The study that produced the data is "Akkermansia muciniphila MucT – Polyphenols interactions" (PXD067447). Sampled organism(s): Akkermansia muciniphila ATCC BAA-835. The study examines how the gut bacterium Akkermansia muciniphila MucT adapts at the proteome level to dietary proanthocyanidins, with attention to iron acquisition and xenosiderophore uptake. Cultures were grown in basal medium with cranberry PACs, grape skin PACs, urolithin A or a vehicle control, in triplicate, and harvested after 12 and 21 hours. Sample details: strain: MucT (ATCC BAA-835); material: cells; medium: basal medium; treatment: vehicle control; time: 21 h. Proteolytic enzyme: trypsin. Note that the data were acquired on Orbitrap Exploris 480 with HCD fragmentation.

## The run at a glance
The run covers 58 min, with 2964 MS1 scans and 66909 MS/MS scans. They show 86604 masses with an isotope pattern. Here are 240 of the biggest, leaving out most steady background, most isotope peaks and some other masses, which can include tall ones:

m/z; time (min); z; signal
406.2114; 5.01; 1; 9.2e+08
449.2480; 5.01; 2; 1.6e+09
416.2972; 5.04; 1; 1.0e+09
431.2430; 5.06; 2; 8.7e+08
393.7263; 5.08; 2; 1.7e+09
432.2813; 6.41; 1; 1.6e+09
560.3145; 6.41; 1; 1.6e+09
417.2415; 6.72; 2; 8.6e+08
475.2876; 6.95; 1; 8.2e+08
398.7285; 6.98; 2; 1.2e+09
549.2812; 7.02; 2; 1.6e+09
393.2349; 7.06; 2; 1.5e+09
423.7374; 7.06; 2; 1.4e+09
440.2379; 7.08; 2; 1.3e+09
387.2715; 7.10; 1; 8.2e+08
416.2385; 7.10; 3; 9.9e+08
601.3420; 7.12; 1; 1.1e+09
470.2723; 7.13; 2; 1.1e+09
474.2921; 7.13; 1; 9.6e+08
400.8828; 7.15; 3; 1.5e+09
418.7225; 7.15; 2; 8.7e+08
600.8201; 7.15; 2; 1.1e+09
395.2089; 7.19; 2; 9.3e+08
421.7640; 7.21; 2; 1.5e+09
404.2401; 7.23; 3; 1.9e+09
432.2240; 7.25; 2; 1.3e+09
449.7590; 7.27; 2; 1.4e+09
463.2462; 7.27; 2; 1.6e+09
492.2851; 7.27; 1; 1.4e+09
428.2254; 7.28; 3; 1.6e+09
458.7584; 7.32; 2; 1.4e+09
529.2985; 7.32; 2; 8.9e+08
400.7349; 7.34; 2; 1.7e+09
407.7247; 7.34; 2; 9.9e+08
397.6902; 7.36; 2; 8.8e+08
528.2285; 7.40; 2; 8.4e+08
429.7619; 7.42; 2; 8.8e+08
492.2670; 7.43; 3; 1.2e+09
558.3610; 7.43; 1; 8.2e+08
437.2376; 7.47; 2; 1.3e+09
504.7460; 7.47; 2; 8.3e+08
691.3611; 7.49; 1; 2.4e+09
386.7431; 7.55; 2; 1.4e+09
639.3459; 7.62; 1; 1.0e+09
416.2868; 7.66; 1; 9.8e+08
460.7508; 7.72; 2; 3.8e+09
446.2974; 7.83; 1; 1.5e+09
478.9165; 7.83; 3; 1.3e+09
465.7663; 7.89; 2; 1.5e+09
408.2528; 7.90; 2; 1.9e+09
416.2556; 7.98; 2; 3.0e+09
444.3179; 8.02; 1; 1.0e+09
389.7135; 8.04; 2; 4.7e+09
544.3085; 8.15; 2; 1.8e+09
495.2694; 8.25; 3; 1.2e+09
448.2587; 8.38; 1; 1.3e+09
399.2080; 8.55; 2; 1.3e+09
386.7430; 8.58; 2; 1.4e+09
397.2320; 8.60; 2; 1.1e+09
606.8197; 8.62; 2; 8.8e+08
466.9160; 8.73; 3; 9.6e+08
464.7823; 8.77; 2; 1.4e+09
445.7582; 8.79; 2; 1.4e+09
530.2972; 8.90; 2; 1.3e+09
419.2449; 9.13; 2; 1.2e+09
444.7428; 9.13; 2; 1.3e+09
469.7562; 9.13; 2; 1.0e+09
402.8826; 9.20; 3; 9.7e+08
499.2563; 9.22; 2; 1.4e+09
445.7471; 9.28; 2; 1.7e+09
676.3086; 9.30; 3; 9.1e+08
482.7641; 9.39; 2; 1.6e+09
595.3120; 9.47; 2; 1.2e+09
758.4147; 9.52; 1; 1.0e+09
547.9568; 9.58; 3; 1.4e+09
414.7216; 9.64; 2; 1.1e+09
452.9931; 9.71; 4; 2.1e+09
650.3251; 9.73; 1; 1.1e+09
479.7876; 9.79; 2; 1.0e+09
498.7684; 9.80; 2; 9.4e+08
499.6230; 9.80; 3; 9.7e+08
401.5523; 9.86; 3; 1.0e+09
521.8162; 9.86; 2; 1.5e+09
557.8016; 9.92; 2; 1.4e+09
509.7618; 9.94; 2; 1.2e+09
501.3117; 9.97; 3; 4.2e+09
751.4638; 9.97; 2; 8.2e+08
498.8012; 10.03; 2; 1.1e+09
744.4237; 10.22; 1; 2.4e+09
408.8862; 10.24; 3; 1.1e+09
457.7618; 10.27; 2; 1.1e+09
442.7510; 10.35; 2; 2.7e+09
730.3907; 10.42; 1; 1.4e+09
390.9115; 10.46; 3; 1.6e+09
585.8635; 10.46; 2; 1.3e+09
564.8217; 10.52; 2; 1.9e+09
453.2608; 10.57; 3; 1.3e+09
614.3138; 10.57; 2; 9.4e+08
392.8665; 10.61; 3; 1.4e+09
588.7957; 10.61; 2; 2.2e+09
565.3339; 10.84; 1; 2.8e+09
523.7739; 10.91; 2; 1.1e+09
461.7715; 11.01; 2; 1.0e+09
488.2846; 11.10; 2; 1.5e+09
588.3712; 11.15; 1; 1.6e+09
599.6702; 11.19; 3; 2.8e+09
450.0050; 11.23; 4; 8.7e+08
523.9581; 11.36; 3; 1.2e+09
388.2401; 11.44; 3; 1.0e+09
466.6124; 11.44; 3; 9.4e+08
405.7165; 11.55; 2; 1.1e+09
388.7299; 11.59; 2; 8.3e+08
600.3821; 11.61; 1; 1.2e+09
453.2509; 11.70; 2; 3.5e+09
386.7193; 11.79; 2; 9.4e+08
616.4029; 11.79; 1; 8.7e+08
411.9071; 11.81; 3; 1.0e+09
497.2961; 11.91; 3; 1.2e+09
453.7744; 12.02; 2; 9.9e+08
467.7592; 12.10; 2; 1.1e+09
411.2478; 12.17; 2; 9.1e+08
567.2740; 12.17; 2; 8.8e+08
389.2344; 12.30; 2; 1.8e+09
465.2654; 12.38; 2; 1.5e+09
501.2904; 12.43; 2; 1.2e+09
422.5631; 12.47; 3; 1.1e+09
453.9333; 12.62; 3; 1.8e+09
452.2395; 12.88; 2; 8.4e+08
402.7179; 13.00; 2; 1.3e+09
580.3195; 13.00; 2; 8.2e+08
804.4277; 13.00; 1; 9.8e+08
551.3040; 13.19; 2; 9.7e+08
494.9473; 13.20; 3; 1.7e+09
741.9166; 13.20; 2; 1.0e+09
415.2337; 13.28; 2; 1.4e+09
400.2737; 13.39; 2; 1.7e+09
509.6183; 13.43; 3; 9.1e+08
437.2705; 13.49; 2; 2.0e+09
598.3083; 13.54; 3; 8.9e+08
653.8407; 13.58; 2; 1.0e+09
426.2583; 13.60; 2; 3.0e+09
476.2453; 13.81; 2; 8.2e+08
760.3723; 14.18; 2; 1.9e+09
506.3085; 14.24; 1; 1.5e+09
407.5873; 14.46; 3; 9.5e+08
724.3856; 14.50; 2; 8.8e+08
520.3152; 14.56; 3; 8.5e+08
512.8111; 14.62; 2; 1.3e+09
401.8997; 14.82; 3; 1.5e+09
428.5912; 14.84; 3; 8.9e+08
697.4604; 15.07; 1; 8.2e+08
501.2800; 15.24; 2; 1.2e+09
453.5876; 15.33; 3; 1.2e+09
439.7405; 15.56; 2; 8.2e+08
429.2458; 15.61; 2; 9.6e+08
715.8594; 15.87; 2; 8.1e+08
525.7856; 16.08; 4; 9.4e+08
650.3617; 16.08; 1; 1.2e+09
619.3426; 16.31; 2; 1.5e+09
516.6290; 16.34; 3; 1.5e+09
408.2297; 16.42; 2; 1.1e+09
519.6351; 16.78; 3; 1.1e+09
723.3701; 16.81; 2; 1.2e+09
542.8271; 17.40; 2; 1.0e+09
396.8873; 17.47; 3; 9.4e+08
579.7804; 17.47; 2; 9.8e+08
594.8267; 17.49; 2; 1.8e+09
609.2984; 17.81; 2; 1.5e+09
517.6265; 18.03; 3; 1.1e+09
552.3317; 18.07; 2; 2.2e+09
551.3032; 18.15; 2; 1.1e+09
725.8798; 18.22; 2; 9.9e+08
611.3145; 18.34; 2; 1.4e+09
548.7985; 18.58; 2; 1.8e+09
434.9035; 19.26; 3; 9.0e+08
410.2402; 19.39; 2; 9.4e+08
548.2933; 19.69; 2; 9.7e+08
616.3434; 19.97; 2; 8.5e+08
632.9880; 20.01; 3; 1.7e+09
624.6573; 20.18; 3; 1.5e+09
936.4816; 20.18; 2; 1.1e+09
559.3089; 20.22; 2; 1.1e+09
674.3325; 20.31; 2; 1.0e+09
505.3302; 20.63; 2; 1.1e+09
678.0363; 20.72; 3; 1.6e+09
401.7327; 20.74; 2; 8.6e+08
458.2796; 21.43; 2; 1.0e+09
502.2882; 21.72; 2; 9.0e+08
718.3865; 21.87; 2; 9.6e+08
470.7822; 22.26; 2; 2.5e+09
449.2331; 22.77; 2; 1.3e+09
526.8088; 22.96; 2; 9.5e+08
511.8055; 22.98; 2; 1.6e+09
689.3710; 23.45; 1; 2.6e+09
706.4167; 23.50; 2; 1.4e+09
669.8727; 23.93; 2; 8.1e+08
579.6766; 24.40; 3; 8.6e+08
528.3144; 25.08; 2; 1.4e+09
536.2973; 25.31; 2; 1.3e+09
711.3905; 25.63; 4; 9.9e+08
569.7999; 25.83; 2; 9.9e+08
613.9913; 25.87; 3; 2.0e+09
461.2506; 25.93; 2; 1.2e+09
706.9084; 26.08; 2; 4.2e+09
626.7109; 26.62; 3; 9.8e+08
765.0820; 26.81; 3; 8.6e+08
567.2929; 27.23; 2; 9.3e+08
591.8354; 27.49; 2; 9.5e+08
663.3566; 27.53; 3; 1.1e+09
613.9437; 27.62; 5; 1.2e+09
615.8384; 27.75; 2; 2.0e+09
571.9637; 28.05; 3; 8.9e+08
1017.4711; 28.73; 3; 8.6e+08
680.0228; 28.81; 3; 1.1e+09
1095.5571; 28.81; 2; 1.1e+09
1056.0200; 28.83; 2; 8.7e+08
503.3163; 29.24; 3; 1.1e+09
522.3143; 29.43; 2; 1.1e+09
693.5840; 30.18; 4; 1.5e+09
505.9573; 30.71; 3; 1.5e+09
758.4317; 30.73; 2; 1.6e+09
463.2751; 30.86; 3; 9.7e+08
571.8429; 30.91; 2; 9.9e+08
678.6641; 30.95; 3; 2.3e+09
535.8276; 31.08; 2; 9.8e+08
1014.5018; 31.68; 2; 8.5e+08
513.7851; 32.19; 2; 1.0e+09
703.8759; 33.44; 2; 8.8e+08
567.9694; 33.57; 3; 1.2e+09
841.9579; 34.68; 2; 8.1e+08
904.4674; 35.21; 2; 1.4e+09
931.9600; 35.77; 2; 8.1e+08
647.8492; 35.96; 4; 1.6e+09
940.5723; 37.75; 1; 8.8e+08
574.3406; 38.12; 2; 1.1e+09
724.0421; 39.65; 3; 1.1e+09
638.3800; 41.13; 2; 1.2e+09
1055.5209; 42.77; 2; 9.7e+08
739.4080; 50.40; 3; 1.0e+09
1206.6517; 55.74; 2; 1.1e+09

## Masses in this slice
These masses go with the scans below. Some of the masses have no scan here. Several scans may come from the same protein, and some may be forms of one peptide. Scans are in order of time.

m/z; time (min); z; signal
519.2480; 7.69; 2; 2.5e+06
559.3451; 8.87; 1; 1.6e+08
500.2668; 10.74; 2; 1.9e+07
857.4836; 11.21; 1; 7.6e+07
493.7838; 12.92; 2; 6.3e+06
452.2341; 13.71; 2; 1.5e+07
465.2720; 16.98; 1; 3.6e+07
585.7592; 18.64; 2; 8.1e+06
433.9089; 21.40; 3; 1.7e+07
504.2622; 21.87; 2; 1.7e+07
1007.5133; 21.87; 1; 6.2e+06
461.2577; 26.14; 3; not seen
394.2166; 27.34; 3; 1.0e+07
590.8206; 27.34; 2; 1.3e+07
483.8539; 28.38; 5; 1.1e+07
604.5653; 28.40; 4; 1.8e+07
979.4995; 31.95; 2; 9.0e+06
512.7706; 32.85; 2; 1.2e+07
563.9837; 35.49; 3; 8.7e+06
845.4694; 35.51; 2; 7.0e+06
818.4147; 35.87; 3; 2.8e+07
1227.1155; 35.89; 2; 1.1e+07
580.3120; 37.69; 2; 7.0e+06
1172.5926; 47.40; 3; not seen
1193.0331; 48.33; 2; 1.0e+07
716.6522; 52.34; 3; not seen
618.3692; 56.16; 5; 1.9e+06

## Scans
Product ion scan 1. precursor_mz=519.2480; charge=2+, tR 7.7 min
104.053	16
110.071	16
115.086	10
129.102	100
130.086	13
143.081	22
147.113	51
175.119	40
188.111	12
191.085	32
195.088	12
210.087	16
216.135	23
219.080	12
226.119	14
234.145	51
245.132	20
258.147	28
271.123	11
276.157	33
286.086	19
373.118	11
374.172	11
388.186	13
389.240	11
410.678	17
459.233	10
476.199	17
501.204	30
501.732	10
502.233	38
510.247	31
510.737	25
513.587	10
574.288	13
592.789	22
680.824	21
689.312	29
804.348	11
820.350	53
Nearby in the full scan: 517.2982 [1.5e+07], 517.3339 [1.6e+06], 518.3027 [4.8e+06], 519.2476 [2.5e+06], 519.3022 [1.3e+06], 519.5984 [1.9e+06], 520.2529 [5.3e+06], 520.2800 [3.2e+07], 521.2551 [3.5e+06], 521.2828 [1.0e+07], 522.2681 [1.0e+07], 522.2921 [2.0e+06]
Annotation: 175.12 y1+ | 510.25 prec-H2O++ | 510.74 prec-NH3++ | 110.07 imm(H)
Proposed peptide: QRDYYHR (prob. 45%); else anything else (prob. 55%)

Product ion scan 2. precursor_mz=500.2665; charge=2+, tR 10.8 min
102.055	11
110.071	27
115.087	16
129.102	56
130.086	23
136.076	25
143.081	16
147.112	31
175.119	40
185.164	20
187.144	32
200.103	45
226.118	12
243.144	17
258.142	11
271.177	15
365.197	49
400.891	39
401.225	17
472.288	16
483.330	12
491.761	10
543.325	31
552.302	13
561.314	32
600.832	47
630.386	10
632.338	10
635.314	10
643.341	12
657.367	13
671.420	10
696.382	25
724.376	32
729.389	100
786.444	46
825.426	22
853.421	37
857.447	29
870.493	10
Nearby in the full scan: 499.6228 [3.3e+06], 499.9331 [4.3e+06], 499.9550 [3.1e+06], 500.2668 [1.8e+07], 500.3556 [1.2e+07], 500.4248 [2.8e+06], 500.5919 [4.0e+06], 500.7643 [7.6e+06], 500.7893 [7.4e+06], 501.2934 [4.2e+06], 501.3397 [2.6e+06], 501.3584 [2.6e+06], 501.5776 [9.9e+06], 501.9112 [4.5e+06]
Annotation: 175.12 y1+ | 632.34 y5+ | 729.39 y6+ | 365.20 y6++ | 857.45 y8+ | 143.08 b2+ | 200.10 b3+ | 271.18 y2-NH3+ | 115.09 a2+ | 226.12 internal GAP | 102.06 imm(E)
Proposed peptide: AAGAPQESLR (prob. 99%)
Probable second peptide in the scan: TIDKALSPR (2+, m/z 500.79): 472.29 y4+ | 543.33 y5+ | 671.42 y6+ | 786.44 y7+

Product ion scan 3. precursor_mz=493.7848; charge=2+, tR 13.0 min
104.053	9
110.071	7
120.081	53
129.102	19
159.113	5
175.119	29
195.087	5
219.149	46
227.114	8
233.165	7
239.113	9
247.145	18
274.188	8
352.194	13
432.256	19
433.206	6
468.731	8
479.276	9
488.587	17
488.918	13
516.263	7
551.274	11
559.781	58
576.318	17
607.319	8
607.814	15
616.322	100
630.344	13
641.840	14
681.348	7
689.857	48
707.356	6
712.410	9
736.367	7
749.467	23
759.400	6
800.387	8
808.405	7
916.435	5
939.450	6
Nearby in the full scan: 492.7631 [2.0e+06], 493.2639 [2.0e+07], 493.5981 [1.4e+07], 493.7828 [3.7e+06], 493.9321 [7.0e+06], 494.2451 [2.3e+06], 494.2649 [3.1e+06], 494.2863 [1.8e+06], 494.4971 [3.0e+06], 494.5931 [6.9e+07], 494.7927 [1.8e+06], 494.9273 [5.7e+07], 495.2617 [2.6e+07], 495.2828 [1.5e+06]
Annotation: 175.12 y1+ | 630.34 y5+ | 516.26 y4-NH3+ | 227.11 b2-NH3+ | 681.35 b6-H2O+
Proposed peptide: SRIPAC[Propionamide]LR (prob. 40%); else anything else (prob. 60%)

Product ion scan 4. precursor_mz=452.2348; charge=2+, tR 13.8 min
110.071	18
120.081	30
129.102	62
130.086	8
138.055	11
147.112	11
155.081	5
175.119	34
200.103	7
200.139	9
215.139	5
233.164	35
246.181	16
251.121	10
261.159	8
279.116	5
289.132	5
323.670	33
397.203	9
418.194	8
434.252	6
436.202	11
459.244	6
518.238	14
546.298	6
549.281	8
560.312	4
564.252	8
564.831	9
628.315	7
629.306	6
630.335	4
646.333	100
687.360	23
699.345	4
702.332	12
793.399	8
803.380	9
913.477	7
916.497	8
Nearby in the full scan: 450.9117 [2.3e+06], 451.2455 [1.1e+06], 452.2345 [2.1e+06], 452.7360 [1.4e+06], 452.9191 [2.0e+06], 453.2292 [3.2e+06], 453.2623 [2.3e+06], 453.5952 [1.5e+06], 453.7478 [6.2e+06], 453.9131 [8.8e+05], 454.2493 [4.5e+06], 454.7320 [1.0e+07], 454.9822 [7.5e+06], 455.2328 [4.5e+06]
Annotation: none made
Proposed peptide: unassigned

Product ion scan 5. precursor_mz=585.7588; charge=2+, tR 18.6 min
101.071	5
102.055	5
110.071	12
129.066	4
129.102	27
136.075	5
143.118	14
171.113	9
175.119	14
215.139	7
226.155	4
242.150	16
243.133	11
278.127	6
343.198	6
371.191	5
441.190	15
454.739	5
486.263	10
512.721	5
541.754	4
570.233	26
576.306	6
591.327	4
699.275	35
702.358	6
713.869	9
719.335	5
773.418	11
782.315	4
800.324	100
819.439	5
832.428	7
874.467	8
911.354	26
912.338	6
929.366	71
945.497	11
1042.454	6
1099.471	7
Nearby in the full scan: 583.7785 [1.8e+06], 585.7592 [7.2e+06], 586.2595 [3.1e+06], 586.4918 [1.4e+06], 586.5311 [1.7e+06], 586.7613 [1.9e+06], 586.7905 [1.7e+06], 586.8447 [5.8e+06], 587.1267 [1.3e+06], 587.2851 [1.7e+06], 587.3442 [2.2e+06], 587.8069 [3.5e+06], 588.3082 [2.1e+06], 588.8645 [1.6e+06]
Annotation: 175.12 y1+ | 278.13 y2+ | 441.19 y3+ | 570.23 y4+ | 699.28 y5+ | 800.32 y6+ | 929.37 y7+ | 1042.45 y8+ | 1099.47 y9+ | 129.07 b2+ | 242.15 b3+ | 371.19 b4+ | 782.32 y6-H2O+ | 911.35 y7-H2O+ | 912.34 y7-NH3+ | 512.72 y8-H2O++ | 101.07 a2+ | 343.20 a4+ | 143.12 internal GL-CO | 171.11 internal GL | 215.14 internal LE-CO | 243.13 internal LE | 102.06 imm(E) | 136.08 imm(Y)
Proposed peptide: AGLETEEYCR (prob. 99%)

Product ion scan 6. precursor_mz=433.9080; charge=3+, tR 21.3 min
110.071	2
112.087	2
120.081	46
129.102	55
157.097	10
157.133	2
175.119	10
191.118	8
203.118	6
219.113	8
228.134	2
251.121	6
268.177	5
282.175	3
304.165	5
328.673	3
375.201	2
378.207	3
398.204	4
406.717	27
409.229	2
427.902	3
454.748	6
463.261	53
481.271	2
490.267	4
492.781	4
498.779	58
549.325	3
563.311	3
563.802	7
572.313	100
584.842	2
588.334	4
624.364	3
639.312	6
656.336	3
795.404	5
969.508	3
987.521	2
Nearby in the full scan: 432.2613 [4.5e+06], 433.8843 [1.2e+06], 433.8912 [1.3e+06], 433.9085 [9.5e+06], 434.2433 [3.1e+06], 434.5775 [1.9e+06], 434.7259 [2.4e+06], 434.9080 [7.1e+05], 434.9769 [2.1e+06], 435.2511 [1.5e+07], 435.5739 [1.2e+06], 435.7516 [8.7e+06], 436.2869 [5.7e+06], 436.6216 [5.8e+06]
Annotation: 175.12 y1+ | 656.34 y5+ | 328.67 y5++ | 378.21 y6++ | 406.72 y7++ | 463.26 y8++ | 498.78 y9++ | 572.31 y10++ | 157.10 b2+ | 304.17 b3+ | 375.20 b4+ | 639.31 y5-NH3+ | 795.40 y7-NH3+ | 398.20 y7-NH3++ | 454.75 y8-NH3++ | 490.27 y9-NH3++ | 563.80 y10-NH3++ | 129.10 a2+ | 427.90 prec-H2O+++ | 191.12 internal FA-CO | 219.11 internal FA | 110.07 imm(H) | 112.09 imm(R-NH3) | 120.08 imm(F)
Proposed peptide: GVFALGVGHMRR (prob. 99%)

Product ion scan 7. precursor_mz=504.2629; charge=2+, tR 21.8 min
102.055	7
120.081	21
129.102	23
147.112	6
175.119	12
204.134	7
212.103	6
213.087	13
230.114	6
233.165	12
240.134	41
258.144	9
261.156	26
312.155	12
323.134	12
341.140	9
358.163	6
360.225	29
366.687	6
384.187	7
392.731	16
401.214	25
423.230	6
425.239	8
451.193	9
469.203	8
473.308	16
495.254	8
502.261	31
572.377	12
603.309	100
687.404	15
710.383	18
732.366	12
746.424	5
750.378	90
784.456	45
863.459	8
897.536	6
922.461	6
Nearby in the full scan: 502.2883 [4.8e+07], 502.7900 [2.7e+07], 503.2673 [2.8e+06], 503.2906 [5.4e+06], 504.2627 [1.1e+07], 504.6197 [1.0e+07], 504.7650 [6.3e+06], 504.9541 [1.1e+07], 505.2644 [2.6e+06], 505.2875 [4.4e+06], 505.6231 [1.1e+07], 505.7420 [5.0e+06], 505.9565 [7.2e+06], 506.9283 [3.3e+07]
Annotation: 175.12 y1+ | 401.21 y3+ | 502.26 y4+ | 603.31 y5+ | 750.38 y6+ | 863.46 y7+ | 258.14 b3+ | 384.19 y3-NH3+ | 732.37 y6-H2O+ | 366.69 y6-H2O++ | 423.23 y7-H2O++ | 240.13 b3-H2O+ | 495.25 prec-H2O++ | 102.06 imm(E) | 120.08 imm(F)
Proposed peptide: GSLFTTPER (prob. 99%)
Probable second peptide in the scan: EGATQKIPDVIVGGK (3+, m/z 504.62): 147.11 y1+ | 204.13 y2+ | 261.16 y3+ | 360.23 y4+ | 473.31 y5+ | 572.38 y6+ | 687.40 y7+ | 784.46 y8+ | 897.54 y9+

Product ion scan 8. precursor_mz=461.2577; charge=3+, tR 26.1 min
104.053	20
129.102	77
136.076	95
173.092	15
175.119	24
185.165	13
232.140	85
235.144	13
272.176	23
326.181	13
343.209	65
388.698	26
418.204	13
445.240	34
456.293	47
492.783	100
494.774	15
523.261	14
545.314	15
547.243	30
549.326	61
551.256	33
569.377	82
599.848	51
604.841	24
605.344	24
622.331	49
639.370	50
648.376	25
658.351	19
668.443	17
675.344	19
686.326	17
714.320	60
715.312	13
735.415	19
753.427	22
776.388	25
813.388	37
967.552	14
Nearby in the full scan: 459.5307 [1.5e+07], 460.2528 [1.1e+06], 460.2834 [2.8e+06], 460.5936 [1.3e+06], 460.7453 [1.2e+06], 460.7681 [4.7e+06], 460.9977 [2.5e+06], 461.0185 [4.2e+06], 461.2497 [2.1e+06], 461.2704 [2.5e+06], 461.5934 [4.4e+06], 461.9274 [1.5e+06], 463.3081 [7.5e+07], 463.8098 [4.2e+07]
Annotation: 175.12 y1+ | 343.21 y3+ | 456.29 y4+ | 569.38 y5+ | 668.44 y6+ | 551.26 b6+ | 714.32 b7+ | 813.39 b8+ | 326.18 y3-NH3+ | 523.26 a6+ | 686.33 a7+ | 136.08 imm(Y)
Proposed peptide: HIGADGYVLLPAR (prob. 99%)
Probable second peptide in the scan: NFKAEVYVLTKEEGGR (4+, m/z 460.75): 232.14 y2+ | 418.20 y4+ | 547.24 y5+ | 675.34 y6+ | 776.39 y7+

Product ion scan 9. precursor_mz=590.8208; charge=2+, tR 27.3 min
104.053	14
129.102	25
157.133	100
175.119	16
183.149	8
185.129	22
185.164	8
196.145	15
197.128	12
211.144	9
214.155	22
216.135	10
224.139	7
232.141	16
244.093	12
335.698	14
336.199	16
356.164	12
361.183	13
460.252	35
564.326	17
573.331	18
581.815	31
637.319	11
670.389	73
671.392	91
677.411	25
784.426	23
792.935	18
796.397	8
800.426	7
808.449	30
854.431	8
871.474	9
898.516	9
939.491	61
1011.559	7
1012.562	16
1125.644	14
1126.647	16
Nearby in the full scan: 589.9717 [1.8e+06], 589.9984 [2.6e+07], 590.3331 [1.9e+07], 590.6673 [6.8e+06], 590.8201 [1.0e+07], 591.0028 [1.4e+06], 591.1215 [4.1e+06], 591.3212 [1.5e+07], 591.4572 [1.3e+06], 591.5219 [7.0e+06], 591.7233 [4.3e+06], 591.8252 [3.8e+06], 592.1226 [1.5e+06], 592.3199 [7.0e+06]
Annotation: 175.12 y1+ | 564.33 y4+ | 677.41 y5+ | 808.45 y6+ | 939.49 y7+ | 224.14 b2-H2O+ | 356.16 b3-NH3+ | 214.16 a2+ | 581.82 prec-H2O++ | 104.05 imm(M)
Proposed peptide: QIMMLNFKR (prob. 99%)
Probable second peptide in the scan: AINESKLNLNPLVEGR (3+, m/z 589.66): 185.13 b2+ | 232.14 y2+ | 361.18 y3+ | 460.25 y4+ | 670.39 y6+ | 784.43 y7+ | 1011.56 y9+

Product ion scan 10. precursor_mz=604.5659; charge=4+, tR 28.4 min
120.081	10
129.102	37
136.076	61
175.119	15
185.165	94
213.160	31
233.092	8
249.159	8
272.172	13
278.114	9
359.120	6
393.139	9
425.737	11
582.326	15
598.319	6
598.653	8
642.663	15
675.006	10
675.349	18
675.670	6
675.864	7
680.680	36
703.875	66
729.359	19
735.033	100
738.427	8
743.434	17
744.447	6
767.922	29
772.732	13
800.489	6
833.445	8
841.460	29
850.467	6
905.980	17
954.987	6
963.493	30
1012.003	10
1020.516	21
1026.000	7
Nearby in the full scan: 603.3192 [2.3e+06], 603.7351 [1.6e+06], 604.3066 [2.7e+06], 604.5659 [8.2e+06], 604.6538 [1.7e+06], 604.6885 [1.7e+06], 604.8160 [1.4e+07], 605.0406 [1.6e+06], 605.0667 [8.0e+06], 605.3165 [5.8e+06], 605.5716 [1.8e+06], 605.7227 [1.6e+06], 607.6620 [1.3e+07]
Annotation: 175.12 y1+ | 850.47 y6+ | 425.74 y6++ | 582.33 y9++ | 703.88 y11++ | 767.92 y12++ | 841.46 y13++ | 905.98 y14++ | 963.49 y15++ | 642.66 y15+++ | 1020.52 y16++ | 680.68 y16+++ | 735.03 y17+++ | 772.73 y18+++ | 213.16 b2+ | 833.45 y6-NH3+ | 954.99 y15-NH3++ | 1012.00 y16-NH3++ | 185.17 a2+ | 278.11 internal YN | 359.12 internal NDE | 393.14 internal YND | 120.08 imm(F) | 136.08 imm(Y)
Proposed peptide: VIYNDEFKGWGQKPFQFRR (prob. 99%)

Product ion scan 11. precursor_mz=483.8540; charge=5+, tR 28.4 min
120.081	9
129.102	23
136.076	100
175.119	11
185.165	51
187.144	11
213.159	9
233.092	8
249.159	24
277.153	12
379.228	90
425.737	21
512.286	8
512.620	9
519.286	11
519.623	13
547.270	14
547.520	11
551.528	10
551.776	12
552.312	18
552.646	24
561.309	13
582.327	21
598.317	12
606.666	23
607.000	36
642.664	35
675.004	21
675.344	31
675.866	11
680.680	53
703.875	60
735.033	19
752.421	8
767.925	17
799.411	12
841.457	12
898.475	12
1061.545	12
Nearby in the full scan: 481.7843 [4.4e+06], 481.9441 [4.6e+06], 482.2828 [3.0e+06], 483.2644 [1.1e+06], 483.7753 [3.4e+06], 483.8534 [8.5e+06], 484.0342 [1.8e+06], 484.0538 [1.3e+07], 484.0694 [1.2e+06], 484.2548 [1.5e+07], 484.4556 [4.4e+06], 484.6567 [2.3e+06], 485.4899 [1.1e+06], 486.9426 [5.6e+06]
Same neutral mass as scan 10, at another charge and at about the same time. Shared peaks include that scan's y6++, y9++, y11++, y12++, y13++, y15+++, y16+++ and y17+++.
Annotation: 175.12 y1+ | 425.74 y6++ | 582.33 y9++ | 703.88 y11++ | 767.93 y12++ | 512.29 y12+++ | 841.46 y13++ | 561.31 y13+++ | 642.66 y15+++ | 680.68 y16+++ | 735.03 y17+++ | 213.16 b2+ | 185.17 a2+ | 249.16 internal IY-CO | 277.15 internal IY | 120.08 imm(F) | 136.08 imm(Y) | 512.62 y12+++ iso1
Proposed peptide: VIYNDEFKGWGQKPFQFRR (prob. 99%)

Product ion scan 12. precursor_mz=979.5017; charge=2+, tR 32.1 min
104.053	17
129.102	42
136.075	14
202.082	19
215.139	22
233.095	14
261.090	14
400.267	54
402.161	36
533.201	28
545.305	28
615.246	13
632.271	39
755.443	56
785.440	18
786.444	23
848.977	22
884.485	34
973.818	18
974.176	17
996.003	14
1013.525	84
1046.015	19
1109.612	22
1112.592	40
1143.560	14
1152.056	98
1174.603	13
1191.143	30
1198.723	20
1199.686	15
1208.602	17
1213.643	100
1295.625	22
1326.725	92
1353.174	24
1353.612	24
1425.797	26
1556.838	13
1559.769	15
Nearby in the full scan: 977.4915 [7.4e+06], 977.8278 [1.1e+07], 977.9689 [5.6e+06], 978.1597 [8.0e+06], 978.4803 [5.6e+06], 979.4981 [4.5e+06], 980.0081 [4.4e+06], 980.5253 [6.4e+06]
Annotation: 545.31 y5+ | 755.44 y7+ | 884.49 y8+ | 1013.53 y9+ | 1112.59 y10+ | 1213.64 y11+ | 1326.73 y12+ | 1425.80 y13+ | 1556.84 y14+ | 202.08 b2+ | 402.16 b4+ | 533.20 b5+ | 632.27 b6+ | 615.25 b6-NH3+ | 215.14 internal IT | 233.10 internal EM-CO | 261.09 internal EM | 104.05 imm(M)
Proposed peptide: NSAEMVITVEEPLPSSVR (prob. 99%)

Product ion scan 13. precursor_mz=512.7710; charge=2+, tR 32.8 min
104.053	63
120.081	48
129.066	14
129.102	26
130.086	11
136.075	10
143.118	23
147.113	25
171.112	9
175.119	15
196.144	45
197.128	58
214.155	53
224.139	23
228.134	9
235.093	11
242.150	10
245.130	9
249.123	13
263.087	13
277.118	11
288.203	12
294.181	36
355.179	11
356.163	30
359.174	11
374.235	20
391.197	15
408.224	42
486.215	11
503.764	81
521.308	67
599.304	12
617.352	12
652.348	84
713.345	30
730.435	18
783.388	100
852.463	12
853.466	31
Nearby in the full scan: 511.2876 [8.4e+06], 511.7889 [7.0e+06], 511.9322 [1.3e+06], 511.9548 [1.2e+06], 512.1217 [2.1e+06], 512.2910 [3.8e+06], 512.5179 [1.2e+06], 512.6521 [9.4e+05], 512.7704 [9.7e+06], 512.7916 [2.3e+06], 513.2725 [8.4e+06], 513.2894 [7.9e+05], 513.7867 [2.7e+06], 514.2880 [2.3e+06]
Relative to scan 9, this peptide measures about 156.10 Da lighter. Shifted by that mass: scan 9's y4+ to 408.22 (y3+ here), y5+ to 521.31 (y4+ here), y6+ to 652.35 (y5+ here), y7+ to 783.39 (y6+ here).
Annotation: 147.11 y1+ | 294.18 y2+ | 408.22 y3+ | 521.31 y4+ | 652.35 y5+ | 783.39 y6+ | 242.15 b2+ | 129.10 y1-H2O+ | 130.09 y1-NH3+ | 391.20 y3-NH3+ | 224.14 b2-H2O+ | 355.18 b3-H2O+ | 356.16 b3-NH3+ | 486.22 b4-H2O+ | 599.30 b5-H2O+ | 713.35 b6-H2O+ | 214.16 a2+ | 503.76 prec-H2O++ | 228.13 internal LN | 235.09 internal MM-CO | 245.13 internal IM | 263.09 internal MM | 359.17 internal MLN | 104.05 imm(M) | 120.08 imm(F)
Proposed peptide: QIMMLNFK (prob. 99%)

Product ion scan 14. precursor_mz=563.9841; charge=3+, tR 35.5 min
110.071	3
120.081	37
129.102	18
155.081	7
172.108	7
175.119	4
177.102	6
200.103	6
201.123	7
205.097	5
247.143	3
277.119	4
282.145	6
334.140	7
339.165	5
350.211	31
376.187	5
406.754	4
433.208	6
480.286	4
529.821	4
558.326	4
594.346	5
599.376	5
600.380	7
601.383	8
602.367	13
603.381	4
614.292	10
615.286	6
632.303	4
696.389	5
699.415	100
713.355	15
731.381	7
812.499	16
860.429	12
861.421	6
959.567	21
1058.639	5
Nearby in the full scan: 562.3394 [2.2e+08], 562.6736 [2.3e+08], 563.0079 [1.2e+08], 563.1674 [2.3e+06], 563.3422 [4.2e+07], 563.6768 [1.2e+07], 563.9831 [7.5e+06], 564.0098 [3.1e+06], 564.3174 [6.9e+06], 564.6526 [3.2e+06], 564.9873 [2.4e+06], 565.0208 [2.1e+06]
Annotation: 175.12 y1+ | 602.37 y5+ | 699.42 y6+ | 350.21 y6++ | 812.50 y7+ | 406.75 y7++ | 959.57 y8+ | 480.29 y8++ | 1058.64 y9+ | 529.82 y9++ | 594.35 y10++ | 696.39 y12++ | 200.10 b2+ | 632.30 b6+ | 282.15 b3-NH3+ | 339.17 b4-NH3+ | 614.29 b6-H2O+ | 713.36 b7-H2O+ | 860.43 b8-H2O+ | 861.42 b8-NH3+ | 172.11 a2+ | 155.08 internal PG | 177.10 internal GF-CO | 205.10 internal GF | 247.14 internal VF | 277.12 internal FE | 334.14 internal GFE | 376.19 internal FEV | 433.21 internal VGFE | 120.08 imm(F)
Proposed peptide: QAVGFEVFLPGEKIR (prob. 99%)

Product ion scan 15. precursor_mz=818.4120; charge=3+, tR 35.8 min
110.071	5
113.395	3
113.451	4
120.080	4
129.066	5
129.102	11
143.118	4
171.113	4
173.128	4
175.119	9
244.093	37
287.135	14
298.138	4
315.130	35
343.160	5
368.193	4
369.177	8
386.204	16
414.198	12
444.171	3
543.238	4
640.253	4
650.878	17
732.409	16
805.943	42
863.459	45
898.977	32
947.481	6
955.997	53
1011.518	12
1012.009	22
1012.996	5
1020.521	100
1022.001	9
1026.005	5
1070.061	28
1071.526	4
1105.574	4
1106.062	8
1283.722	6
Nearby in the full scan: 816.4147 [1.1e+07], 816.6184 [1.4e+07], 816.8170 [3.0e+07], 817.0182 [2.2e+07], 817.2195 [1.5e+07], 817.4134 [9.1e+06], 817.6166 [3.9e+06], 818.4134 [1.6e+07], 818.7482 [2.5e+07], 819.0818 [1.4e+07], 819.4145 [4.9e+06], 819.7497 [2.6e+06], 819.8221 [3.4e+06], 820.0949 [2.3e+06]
Annotation: 175.12 y1+ | 650.88 y11++ | 732.41 y12++ | 805.94 y13++ | 863.46 y14++ | 898.98 y15++ | 956.00 y16++ | 1020.52 y17++ | 1070.06 y18++ | 1105.57 y19++ | 129.07 b2+ | 244.09 b3+ | 315.13 b4+ | 414.20 b5+ | 543.24 b6+ | 1283.72 y11-NH3+ | 947.48 y16-NH3++ | 1011.52 y17-H2O++ | 1012.01 y17-NH3++ | 640.25 b7-NH3+ | 287.14 a4+ | 386.20 a5+ | 143.12 internal AV-CO | 171.11 internal AV | 343.16 internal VEN | 120.08 imm(F)
Proposed peptide: AGDAVENADFYPSVVFRNNIVR (prob. 99%)

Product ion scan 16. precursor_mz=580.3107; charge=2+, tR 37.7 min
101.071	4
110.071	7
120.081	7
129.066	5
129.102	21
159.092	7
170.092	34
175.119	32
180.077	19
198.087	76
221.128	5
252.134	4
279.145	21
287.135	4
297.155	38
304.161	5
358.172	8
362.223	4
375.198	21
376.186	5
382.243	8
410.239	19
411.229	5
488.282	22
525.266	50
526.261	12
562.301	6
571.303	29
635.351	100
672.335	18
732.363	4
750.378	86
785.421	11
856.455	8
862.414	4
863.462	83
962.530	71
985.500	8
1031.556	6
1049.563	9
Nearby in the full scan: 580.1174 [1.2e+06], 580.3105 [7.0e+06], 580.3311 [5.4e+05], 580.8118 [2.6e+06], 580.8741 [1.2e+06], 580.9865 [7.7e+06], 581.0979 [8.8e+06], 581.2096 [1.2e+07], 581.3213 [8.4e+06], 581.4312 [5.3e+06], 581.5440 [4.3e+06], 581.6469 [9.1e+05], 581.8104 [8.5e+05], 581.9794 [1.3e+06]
Annotation: 175.12 y1+ | 672.34 y6+ | 785.42 y7+ | 856.46 y8+ | 304.16 b3+ | 375.20 b4+ | 488.28 b5+ | 985.50 b10+ | 129.10 a2+ | 571.30 prec-H2O++ | 110.07 imm(H) | 120.08 imm(F)
Proposed peptide: GVFALGVGHM[Oxidation]R (prob. 45%); else anything else (prob. 55%)

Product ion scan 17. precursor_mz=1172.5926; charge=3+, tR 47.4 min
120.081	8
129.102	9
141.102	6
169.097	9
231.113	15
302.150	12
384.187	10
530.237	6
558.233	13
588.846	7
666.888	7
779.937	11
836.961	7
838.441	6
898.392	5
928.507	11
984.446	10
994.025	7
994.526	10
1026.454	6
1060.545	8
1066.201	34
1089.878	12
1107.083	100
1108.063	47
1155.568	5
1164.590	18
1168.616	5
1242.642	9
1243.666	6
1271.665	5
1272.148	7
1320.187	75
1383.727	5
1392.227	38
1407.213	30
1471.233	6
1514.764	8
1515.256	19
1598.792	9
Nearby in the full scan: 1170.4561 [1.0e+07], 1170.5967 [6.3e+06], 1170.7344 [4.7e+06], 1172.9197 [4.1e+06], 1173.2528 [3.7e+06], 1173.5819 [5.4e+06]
Annotation: none made
Proposed peptide: unassigned

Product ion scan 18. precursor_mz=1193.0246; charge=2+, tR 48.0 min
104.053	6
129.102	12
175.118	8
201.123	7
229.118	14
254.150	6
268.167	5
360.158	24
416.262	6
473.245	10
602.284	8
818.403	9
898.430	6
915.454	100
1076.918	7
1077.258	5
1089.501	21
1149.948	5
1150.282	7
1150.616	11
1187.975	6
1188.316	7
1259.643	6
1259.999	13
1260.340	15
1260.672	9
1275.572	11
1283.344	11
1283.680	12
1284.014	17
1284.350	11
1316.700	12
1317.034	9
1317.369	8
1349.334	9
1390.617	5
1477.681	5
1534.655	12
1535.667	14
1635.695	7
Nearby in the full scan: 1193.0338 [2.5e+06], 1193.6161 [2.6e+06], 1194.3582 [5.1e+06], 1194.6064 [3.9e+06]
Annotation: none made
Proposed peptide: none found

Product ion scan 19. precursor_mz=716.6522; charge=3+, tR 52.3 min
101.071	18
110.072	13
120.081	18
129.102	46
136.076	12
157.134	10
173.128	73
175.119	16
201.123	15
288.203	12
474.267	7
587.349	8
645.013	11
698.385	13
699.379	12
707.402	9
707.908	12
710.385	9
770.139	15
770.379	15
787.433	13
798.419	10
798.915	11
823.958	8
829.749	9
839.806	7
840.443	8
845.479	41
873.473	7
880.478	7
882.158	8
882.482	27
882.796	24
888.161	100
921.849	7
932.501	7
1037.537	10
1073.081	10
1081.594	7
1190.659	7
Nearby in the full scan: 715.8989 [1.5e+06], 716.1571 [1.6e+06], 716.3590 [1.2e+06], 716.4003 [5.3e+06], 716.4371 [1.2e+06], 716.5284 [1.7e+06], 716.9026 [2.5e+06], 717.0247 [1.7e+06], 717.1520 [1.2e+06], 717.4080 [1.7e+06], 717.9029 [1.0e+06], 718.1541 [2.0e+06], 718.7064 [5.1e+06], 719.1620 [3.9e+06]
Annotation: none made
Proposed peptide: unassigned

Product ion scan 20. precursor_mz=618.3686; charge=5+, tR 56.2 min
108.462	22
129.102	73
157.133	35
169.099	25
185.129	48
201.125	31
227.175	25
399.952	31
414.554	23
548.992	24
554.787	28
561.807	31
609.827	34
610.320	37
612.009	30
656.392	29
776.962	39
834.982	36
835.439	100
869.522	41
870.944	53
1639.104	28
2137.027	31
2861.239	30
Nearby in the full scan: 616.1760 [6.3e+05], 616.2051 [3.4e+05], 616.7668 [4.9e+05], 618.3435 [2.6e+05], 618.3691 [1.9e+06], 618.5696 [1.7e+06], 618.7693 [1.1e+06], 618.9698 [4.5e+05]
Annotation: none made
Proposed peptide: none found

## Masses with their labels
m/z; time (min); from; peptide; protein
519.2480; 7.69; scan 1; QRDYYHR (only a guess); glaB, if the peptide is right
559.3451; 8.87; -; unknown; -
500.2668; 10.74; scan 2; AAGAPQESLR; Glycosyl transferase family 11 (B2UQN9)
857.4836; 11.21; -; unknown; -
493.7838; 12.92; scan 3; SRIPAC[Propionamide]LR (only a guess); Glycosyl transferase family 11 (B2UQN9), if the peptide is right
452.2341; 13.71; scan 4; unknown; -
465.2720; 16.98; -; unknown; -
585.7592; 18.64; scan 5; AGLETEEYCR; Siroheme decarboxylase (B2UP10)
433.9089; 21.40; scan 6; GVFALGVGHMRR; Siroheme decarboxylase (B2UP10)
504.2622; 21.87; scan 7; GSLFTTPER; glaB
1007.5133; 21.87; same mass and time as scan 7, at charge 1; GSLFTTPER; glaB
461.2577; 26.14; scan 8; HIGADGYVLLPAR; Siroheme decarboxylase (B2UP10)
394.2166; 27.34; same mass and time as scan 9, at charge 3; QIMMLNFKR; atpC
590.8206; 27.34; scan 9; QIMMLNFKR; atpC
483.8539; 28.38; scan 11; VIYNDEFKGWGQKPFQFRR; glaB
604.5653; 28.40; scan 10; VIYNDEFKGWGQKPFQFRR; glaB
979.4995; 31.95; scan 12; NSAEMVITVEEPLPSSVR; glaB
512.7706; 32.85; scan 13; QIMMLNFK; atpC
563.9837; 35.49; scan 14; QAVGFEVFLPGEKIR; glaB
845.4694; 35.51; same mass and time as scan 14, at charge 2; QAVGFEVFLPGEKIR; glaB
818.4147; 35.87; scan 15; AGDAVENADFYPSVVFRNNIVR; glaB
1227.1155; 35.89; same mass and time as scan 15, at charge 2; AGDAVENADFYPSVVFRNNIVR; glaB
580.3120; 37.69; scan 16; GVFALGVGHM[Oxidation]R (only a guess); Siroheme decarboxylase (B2UP10), if the peptide is right
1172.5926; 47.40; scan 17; unknown; -
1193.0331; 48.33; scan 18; unknown; -
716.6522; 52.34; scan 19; unknown; -
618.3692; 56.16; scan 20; unknown; -

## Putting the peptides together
- Scans 5, 6 and 8: 3 peptides of Siroheme decarboxylase (Amuc_0542, B2UP10). These scans cover residues 142-166 and 221-230 of its 373 residues. Scan 16 may belong here too.
- Scans 7, 10, 11, 12, 14 and 15: 5 peptides of Alpha-1,3-galactosidase B (glaB, B2UNU8). These scans cover residues 545-559, 581-620, 626-634 and 740-758 of its 794 residues. Scan 1 may belong here too.
- Scans 9 and 13: 2 peptides of ATP synthase epsilon chain (atpC, B2UNX3). These scans cover residues 125-133 of its 140 residues.